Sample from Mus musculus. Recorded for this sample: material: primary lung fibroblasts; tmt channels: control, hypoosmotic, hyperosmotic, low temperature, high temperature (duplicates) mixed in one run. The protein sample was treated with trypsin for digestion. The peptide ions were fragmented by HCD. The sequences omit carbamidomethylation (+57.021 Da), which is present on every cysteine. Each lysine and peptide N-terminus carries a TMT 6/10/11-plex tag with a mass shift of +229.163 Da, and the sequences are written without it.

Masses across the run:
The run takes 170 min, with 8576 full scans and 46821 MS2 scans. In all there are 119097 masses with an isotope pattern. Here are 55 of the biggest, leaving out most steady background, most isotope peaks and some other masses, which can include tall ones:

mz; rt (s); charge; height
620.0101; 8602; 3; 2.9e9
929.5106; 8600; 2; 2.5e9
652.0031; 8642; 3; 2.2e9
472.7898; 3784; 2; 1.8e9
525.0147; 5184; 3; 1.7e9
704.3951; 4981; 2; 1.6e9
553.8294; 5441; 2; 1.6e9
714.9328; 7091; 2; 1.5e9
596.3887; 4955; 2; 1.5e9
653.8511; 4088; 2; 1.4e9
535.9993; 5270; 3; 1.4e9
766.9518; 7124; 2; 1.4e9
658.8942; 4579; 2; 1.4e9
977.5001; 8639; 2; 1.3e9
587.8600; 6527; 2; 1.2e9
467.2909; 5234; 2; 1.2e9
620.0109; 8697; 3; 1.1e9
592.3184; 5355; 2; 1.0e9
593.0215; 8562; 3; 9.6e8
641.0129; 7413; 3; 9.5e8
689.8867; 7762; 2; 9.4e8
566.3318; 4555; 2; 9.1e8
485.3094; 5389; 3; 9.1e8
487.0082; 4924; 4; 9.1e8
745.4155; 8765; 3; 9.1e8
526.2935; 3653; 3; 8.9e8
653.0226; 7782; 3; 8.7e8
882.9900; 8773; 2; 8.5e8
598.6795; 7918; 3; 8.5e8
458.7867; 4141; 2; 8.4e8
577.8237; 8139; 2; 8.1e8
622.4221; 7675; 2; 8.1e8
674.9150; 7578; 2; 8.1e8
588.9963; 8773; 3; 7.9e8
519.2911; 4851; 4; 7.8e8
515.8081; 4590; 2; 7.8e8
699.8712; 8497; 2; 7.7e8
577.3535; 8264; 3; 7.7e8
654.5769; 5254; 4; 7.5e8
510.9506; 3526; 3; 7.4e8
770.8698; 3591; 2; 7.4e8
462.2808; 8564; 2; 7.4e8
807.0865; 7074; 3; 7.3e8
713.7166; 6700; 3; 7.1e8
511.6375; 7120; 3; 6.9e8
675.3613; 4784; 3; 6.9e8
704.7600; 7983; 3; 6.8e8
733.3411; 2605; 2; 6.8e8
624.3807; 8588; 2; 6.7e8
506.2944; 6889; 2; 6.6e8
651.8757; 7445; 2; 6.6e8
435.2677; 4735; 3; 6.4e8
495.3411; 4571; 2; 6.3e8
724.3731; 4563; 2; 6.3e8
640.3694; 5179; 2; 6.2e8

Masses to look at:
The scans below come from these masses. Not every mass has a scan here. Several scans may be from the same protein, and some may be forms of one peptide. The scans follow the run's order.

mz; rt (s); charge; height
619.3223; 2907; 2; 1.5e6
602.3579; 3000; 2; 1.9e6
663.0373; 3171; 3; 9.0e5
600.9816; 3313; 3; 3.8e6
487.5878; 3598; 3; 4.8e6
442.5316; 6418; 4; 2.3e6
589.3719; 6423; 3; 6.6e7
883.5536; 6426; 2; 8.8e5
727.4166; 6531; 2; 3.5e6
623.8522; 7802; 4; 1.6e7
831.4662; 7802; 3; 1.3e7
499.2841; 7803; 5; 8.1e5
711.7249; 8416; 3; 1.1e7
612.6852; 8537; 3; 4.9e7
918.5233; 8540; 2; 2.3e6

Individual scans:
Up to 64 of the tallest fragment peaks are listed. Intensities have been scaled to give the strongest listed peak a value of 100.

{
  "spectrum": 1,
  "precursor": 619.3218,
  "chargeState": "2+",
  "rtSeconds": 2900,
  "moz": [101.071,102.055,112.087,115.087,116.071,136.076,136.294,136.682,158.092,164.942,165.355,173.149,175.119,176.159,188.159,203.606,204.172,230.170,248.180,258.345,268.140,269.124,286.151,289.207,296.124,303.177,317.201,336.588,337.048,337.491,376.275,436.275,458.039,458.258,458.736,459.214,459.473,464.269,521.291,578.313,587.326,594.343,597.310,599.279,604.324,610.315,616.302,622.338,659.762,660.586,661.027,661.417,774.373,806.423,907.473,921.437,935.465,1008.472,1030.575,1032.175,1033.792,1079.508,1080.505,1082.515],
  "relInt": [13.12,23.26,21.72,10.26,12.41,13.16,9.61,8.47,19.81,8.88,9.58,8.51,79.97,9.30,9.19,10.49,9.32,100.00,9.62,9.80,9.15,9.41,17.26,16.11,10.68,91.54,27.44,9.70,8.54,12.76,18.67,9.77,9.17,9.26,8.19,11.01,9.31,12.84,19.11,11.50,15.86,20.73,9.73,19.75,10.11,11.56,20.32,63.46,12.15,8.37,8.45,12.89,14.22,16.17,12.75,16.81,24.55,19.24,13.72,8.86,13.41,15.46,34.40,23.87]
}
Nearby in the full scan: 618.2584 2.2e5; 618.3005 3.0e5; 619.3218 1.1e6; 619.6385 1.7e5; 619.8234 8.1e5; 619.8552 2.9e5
Peak annotations:
y1 +R	175.12
y2 +Q	303.18
y5 +PSE	616.30
y7 +GT	774.37
y8 +F	921.44
b1 +S	317.20
b2 +F	464.27
b3 +G	521.29
b4 +T	622.34
b6 +PS	806.42
b7 +E	935.47
y1-NH3	158.09
y2-NH3	286.15
y5-NH3	599.28
b4-H2O	604.32
a1	289.21
a2	436.28
a4	594.34
a7	907.47
parent-H2O²⁺	610.32
immonium Q	101.07
immonium E	102.06
immonium R-NH3	112.09
intact tag	230.17
Best candidate: SFGTPSEQR (0.99)

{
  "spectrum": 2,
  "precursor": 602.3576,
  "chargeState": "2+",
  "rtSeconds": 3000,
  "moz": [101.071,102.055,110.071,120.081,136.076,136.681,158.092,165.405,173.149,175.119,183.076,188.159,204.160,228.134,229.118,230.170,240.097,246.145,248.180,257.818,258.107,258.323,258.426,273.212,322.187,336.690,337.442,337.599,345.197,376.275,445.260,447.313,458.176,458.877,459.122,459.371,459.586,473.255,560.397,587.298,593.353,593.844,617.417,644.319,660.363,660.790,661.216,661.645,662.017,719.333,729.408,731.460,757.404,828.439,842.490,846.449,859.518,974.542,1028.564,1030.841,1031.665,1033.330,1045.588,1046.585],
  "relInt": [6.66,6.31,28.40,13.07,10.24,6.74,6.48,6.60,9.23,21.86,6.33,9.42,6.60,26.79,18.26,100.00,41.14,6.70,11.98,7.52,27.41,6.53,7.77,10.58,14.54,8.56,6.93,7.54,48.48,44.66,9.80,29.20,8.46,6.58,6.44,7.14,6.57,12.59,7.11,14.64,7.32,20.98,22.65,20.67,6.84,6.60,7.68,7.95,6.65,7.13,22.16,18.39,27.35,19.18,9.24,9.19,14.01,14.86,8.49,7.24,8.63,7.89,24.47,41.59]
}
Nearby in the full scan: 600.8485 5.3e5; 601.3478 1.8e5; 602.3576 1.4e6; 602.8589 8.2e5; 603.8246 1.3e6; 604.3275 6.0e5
Peak annotations:
y1 +K	376.28
y2 +A	447.31
y3 +L	560.40
y4 +G	617.42
y5 +N	731.46
y6 +Q	859.52
b1 +D	345.20
b2 +Q	473.26
b3 +N	587.30
b4 +G	644.32
b5 +L	757.40
b6 +A	828.44
y6-NH3	842.49
a2	445.26
a5	729.41
parent-H2O²⁺	593.35
parent-NH3²⁺	593.84
immonium Q	101.07
intact tag	230.17
Best candidate: DQNGLAK (0.99)

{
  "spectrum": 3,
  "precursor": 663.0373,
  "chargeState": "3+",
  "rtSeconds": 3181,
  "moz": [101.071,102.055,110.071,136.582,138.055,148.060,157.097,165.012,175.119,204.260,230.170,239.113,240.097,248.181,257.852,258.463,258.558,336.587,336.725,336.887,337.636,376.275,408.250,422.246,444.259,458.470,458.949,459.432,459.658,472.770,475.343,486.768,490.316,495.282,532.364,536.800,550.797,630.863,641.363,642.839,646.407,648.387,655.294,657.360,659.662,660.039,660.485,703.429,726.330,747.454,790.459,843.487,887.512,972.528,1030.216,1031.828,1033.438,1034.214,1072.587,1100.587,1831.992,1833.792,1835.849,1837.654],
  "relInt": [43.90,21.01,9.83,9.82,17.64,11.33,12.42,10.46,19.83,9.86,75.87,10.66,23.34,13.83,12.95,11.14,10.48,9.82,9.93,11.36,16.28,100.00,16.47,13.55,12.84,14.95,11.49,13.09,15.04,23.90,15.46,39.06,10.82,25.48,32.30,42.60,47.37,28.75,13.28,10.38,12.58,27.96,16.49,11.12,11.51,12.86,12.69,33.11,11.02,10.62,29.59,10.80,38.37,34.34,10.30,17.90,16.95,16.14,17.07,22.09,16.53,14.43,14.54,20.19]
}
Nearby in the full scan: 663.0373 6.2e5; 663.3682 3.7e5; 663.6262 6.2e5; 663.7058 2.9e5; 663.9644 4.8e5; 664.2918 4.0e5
Peak annotations:
y1 +K	376.28
y2 +V	475.34
y3 +G	532.36
y4 +N	646.41
y5 +G	703.43
y6 +S	790.46
y7 +P	887.51
y7²⁺	444.26
b5	843.49
b5²⁺	422.25
b6 +E	972.53
b6²⁺	486.77
b7 +Q	1100.59
b7²⁺	550.80
b9²⁺ +PS	642.84
a7	1072.59
parent-NH3³⁺	657.36
immonium Q	101.07
immonium E	102.06
intact tag	230.17
Best candidate: RQLSEEQPSGNGVK (0.99)
Apparently also in the isolation window: M[Oxidation]YDAQQQQVGTNK (3+), giving y2 490.32, y4 648.39, b3 655.29, b4 726.33, y5 747.45

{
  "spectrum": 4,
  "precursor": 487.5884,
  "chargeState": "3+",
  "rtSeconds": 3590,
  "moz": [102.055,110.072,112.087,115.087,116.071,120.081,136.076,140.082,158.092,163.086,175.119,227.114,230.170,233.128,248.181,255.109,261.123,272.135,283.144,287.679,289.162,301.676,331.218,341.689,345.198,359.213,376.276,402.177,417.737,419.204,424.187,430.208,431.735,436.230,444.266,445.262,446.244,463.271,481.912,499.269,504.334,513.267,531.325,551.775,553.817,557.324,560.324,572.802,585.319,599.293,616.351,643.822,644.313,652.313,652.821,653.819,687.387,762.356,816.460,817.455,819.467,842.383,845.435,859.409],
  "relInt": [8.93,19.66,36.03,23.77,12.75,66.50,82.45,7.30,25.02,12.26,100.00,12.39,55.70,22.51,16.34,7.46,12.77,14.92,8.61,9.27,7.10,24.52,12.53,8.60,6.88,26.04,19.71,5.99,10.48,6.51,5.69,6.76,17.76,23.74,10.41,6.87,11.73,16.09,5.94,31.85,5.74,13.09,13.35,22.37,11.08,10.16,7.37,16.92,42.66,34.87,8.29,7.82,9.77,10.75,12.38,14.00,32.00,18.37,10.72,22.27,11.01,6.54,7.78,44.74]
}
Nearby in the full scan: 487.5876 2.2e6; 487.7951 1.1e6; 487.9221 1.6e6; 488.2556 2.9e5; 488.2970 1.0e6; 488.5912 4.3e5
Peak annotations:
y1 +R	175.12
y2 +N	289.16
y3 +F	436.23
y4 +Y	599.29
y5 +Y	762.36
y6 +P	859.41
y6²⁺	430.21
y8²⁺ +SR	551.78
b1 +E	359.21
b2 +S	446.24
b3²⁺ +R	301.68
b5²⁺ +PY	431.74
b6²⁺ +Y	513.27
b8²⁺ +FN	643.82
y1-NH3	158.09
y2-NH3	272.14
y3-NH3	419.20
y6-NH3	842.38
b3-NH3	585.32
b4-NH3²⁺	341.69
b5-NH3	845.44
a1	331.22
parent-NH3³⁺	481.91
internal-PY-CO	233.13
internal-PY	261.12
internal-PYY	424.19
immonium E	102.06
immonium R-NH3	112.09
immonium F	120.08
immonium Y	136.08
intact tag	230.17
Best candidate: ESRPYYFNR (0.99)

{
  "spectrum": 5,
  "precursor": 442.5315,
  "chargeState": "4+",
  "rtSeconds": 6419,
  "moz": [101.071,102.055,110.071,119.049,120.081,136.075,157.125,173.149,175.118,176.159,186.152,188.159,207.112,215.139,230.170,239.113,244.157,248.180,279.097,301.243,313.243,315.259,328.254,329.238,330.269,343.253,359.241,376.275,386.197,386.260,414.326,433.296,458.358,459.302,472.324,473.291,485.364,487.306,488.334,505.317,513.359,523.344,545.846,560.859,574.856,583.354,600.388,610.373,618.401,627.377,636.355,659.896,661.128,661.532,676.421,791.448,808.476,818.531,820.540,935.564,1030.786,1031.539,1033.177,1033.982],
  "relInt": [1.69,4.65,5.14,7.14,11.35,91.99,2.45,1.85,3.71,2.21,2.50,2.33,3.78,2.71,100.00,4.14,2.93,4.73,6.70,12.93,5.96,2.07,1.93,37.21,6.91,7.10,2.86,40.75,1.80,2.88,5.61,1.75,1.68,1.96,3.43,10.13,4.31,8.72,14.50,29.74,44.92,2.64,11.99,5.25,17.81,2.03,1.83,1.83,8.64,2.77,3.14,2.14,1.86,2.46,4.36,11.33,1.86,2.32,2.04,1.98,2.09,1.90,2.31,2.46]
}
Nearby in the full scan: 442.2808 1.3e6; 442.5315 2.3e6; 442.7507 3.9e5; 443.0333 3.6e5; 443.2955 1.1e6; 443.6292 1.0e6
Peak annotations:
y1 +K	376.28
y2 +E	505.32
y3 +L	618.40
y4²⁺ +K	488.33
y5²⁺ +D	545.85
y6²⁺ +Y	627.38
b1 +V	329.24
b3 +LA	513.36
b4 +Y	676.42
b5 +D	791.45
b6²⁺ +K	574.86
y2-H2O	487.31
y2-H2O²⁺	244.16
y3-H2O	600.39
a1	301.24
a2	414.33
a3	485.36
internal-YD	279.10
internal-DK	473.29
internal-YDK	636.36
immonium E	102.06
immonium Y	136.08
intact tag	230.17
Best candidate: VLAYDKLEK via the M+1 peak (0.99)

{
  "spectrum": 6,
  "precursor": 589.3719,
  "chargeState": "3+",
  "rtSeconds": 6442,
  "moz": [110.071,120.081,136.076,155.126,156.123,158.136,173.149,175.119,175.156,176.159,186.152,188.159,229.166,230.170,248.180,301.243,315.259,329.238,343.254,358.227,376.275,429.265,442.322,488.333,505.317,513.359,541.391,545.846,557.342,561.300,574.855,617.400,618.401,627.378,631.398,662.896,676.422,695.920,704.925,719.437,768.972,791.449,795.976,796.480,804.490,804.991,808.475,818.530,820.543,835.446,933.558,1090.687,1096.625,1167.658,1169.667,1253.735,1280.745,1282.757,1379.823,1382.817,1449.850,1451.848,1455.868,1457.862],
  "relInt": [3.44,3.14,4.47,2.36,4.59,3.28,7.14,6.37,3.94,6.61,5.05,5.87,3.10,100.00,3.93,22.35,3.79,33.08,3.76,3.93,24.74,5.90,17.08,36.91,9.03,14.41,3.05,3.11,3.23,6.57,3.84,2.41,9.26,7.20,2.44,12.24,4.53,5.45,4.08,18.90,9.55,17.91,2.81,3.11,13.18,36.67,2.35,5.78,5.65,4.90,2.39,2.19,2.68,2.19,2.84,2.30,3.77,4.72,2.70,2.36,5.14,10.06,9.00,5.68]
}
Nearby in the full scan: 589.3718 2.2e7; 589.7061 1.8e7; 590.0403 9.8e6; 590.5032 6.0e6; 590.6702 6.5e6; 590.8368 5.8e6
Peak annotations:
y1 +K	376.28
y2 +E	505.32
y3 +L	618.40
y4²⁺ +K	488.33
y5 +D	1090.69
y5²⁺	545.85
y6²⁺ +Y	627.38
y7²⁺ +A	662.90
y8²⁺ +L	719.44
b1 +V	329.24
b2 +L	442.32
b3 +A	513.36
b4 +Y	676.42
b5 +D	791.45
b6²⁺ +K	574.86
b7²⁺ +L	631.40
b8²⁺ +E	695.92
a1	301.24
immonium Y	136.08
intact tag	230.17
Best candidate: VLAYDKLEK (0.99)

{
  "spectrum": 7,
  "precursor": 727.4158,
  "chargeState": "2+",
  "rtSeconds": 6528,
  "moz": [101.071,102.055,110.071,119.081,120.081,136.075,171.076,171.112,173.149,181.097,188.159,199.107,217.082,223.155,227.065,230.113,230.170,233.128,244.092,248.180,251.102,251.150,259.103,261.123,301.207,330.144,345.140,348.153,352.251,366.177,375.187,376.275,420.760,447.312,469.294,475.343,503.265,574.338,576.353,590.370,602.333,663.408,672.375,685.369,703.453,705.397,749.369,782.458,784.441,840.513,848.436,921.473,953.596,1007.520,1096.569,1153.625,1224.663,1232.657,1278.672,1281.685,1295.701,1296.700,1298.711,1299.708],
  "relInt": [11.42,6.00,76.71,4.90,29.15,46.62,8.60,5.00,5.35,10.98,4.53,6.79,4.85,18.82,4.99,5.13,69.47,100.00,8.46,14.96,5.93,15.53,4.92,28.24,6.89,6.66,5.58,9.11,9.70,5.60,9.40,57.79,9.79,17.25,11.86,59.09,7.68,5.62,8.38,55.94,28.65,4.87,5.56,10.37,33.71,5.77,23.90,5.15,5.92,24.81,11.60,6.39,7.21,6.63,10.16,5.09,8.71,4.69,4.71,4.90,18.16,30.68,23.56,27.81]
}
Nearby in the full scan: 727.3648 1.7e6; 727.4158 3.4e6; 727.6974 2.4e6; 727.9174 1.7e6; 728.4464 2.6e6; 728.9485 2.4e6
Peak annotations:
y1 +K	376.28
y2 +A	447.31
y5 +ALE[Cation:Na]	782.46
y8 +LEE	1153.63
b1 +A	301.21
b4 +LEE	672.38
b7 +ALE[Cation:Na]	1007.52
immonium E	102.06
intact tag	230.17
Best candidate: ALEEALEAK and a sodium ion in place of a proton (+21.982 Da), position not fixed by the fragments (0.40)

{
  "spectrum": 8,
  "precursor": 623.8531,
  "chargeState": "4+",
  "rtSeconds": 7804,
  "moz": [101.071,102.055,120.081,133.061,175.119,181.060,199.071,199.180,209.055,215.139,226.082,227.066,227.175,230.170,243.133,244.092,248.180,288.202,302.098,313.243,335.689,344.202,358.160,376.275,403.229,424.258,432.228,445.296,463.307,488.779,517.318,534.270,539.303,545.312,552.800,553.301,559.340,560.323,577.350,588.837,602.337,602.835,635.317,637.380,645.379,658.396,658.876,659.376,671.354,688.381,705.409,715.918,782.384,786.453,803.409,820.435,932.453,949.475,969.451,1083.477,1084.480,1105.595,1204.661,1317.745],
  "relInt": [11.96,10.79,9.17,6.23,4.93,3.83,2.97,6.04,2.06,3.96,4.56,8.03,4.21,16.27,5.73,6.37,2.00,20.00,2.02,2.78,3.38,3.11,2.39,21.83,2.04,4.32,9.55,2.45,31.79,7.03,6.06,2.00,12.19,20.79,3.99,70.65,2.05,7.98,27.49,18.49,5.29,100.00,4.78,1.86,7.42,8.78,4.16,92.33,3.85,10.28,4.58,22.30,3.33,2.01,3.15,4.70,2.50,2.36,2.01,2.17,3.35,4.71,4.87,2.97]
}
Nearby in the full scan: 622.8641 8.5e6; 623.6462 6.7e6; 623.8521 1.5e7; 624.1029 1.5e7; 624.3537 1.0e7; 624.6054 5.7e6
Peak annotations:
y1 +K	376.28
y2 +S	463.31
y3 +N	577.35
y4 +Q	705.41
y5 +D	820.44
y6 +E	949.48
b3²⁺ +KME	424.26
b4²⁺ +E	488.78
b5 +E	1105.60
b5²⁺	553.30
b6 +V	1204.66
b6²⁺	602.84
b7 +L	1317.75
b7²⁺	659.38
b8²⁺ +L	715.92
y2-H2O	445.30
y3-H2O	559.34
y3-NH3	560.32
y4-NH3	688.38
y4-H2O²⁺	344.20
y5-NH3	803.41
y6-NH3	932.45
internal-LL-CO	199.18
internal-LE-CO	215.14
internal-LL	227.18
internal-LE	243.13
internal-DQ	244.09
internal-EEV	358.16
immonium Q	101.07
immonium E	102.06
intact tag	230.17
Best candidate: KMEEEVLLLEDQNSK (0.99)

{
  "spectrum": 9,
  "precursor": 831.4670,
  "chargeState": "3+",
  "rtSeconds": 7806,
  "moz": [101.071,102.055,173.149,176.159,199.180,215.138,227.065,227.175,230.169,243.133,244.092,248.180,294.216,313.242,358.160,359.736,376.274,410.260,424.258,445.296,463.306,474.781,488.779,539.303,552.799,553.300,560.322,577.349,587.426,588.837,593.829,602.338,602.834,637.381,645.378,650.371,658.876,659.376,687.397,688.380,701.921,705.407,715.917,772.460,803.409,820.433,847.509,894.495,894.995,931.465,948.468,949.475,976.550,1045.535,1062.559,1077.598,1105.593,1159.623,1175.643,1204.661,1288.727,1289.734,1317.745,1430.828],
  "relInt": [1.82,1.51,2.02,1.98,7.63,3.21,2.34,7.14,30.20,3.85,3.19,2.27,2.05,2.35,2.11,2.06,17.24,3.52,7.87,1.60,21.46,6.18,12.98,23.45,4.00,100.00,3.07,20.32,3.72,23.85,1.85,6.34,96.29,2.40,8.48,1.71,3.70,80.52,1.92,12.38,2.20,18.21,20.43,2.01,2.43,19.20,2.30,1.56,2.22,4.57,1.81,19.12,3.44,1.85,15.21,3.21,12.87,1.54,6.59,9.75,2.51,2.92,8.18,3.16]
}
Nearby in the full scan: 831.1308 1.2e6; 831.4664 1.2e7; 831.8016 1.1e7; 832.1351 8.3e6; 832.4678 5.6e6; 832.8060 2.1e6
Same neutral mass as scan 8, at another charge and at about the same time. Shared peaks include scan 8's b7²⁺, b8²⁺, y1, y2, y3, y4, y5 and y6.
Peak annotations:
y1 +K	376.27
y2 +S	463.31
y3 +N	577.35
y4 +Q	705.41
y5 +D	820.43
y6 +E	949.48
y7 +L	1062.56
y8 +L	1175.64
y9 +L	1288.73
b1 +K	587.43
b1²⁺	294.22
b2²⁺ +M	359.74
b3 +E	847.51
b3²⁺	424.26
b4 +E	976.55
b4²⁺	488.78
b5 +E	1105.59
b5²⁺	553.30
b6 +V	1204.66
b6²⁺	602.83
b7 +L	1317.75
b7²⁺	659.38
b8 +L	1430.83
b8²⁺	715.92
b9²⁺ +L	772.46
b11²⁺ +ED	894.50
y2-H2O	445.30
y3-NH3	560.32
y4-H2O	687.40
y4-NH3	688.38
y5-NH3	803.41
y6-H2O	931.47
y7-NH3	1045.54
b6-H2O²⁺	593.83
b7-H2O²⁺	650.37
a5	1077.60
internal-LL-CO	199.18
internal-LE-CO	215.14
internal-LL	227.18
internal-LE	243.13
internal-DQ	244.09
internal-EEV	358.16
immonium Q	101.07
immonium E	102.06
intact tag	230.17
b11²⁺ iso1	895.00
y9 iso1	1289.73
Best candidate: KMEEEVLLLEDQNSK (0.99)

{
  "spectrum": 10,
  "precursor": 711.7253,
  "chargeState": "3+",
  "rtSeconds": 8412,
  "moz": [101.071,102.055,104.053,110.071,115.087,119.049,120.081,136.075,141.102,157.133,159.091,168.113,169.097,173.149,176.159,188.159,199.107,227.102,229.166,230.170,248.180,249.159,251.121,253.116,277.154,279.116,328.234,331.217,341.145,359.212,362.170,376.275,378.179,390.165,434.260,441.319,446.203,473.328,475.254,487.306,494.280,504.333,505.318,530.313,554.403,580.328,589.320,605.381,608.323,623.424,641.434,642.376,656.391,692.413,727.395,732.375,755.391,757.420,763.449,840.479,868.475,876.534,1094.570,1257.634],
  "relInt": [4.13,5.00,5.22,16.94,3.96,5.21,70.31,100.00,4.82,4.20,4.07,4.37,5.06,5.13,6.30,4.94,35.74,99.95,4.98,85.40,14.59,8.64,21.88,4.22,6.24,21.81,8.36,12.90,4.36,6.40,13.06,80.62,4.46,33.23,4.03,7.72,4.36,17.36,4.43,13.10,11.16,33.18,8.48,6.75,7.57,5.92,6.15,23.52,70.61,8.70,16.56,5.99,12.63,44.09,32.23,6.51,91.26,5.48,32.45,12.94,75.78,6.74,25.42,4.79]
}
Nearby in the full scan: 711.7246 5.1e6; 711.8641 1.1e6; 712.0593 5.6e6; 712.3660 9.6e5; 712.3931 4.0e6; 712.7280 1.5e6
Peak annotations:
y1 +K	376.28
y2 +Q	504.33
y3 +T	605.38
y4 +S	692.41
y5 +A	763.45
y6 +L	876.53
b1 +T	331.22
b2 +Y	494.28
b3 +N	608.32
b4 +F	755.39
b5 +L	868.48
b7 +PE	1094.57
b8 +Y	1257.63
y2-NH3	487.31
a3	580.33
a4	727.40
a5	840.48
internal-PE-CO	199.11
internal-PE	227.10
internal-YL-CO	249.16
internal-YL	277.15
internal-PEY	390.17
immonium Q	101.07
immonium E	102.06
immonium F	120.08
immonium Y	136.08
intact tag	230.17
Best candidate: TYNFLPEYLASTQK (0.99)

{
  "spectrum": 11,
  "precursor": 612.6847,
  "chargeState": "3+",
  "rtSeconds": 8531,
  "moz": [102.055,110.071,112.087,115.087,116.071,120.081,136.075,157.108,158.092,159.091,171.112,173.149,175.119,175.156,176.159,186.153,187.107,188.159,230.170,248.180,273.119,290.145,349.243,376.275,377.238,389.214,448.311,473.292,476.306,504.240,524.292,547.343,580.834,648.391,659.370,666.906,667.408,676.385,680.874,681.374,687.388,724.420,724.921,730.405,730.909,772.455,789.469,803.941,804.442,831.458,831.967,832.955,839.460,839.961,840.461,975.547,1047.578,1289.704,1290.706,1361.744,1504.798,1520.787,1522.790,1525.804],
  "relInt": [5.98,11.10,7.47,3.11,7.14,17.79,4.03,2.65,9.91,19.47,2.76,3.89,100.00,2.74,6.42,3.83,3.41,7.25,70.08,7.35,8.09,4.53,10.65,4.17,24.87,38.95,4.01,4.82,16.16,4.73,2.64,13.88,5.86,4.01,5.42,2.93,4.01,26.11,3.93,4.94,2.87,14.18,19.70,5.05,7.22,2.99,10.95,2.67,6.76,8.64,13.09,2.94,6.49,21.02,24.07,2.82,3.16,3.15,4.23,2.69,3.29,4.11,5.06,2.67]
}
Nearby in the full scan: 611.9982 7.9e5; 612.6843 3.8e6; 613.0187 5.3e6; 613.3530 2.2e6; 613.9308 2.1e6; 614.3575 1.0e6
Peak annotations:
y1 +R	175.12
y2 +D	290.15
y3 +V	389.21
y4 +D	504.24
y6 +WK	1047.58
y6²⁺	524.29
y7²⁺ +L	580.83
y8 +E	1289.70
y9²⁺ +A	680.87
y10²⁺ +V	730.41
b1 +F	377.24
b2 +V	476.31
b3 +A	547.34
b4 +E	676.39
b5 +L	789.47
b6 +W	975.55
b7²⁺ +K	666.91
b8²⁺ +D	724.42
y1-H2O	157.11
y1-NH3	158.09
y2-NH3	273.12
a1	349.24
a2	448.31
a4	648.39
internal-VA	171.11
internal-KD	473.29
internal-WKD	659.37
internal-KDVD	687.39
internal-LWKD	772.46
immonium E	102.06
immonium R-NH3	112.09
immonium F	120.08
immonium W	159.09
intact tag	230.17
b7²⁺ iso1	667.41
y9²⁺ iso1	681.37
b8²⁺ iso1	724.92
y10²⁺ iso1	730.91
y8 iso1	1290.71
Best candidate: FVAELWKDVDR (0.99)

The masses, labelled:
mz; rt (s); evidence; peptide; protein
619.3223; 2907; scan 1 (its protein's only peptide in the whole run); SFGTPSEQR; Ap5b1 (rests on one peptide)
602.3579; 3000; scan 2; DQNGLAK; Hnrnpa0
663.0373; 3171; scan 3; RQLSEEQPSGNGVK; Pcif1
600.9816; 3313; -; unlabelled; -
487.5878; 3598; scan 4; ESRPYYFNR; Pcif1
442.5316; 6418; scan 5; VLAYDKLEK via the M+1 peak; Myh10
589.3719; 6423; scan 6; VLAYDKLEK; Myh10
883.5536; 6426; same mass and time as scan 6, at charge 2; VLAYDKLEK; Myh10
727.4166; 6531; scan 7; ALEEALEAK, carrying a sodium ion in place of a proton (+21.982 Da) at an undetermined site (only a guess); Myh10 (or a close relative), if the peptide is right
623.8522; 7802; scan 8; KMEEEVLLLEDQNSK; Myh10
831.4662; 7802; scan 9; KMEEEVLLLEDQNSK; Myh10
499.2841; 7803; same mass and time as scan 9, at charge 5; KMEEEVLLLEDQNSK; Myh10
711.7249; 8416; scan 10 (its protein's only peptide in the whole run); TYNFLPEYLASTQK; Serpinb1a (rests on one peptide)
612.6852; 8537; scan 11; FVAELWKDVDR; Myh10
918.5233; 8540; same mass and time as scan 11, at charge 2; FVAELWKDVDR; Myh10

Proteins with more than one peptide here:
- Scans 3 and 4: 2 peptides of mRNA (2'-O-methyladenosine-N(6)-)-methyltransferase (Pcif1, P59114). These scans cover residues 57-65 and 113-126 of its 706 residues.
- Scans 5, 6, 8, 9 and 11: 3 peptides of Myosin-10 (Myh10, Q61879). These scans cover residues 614-624, 982-996 and 1412-1420 of its 1976 residues. Scan 7 may belong here too.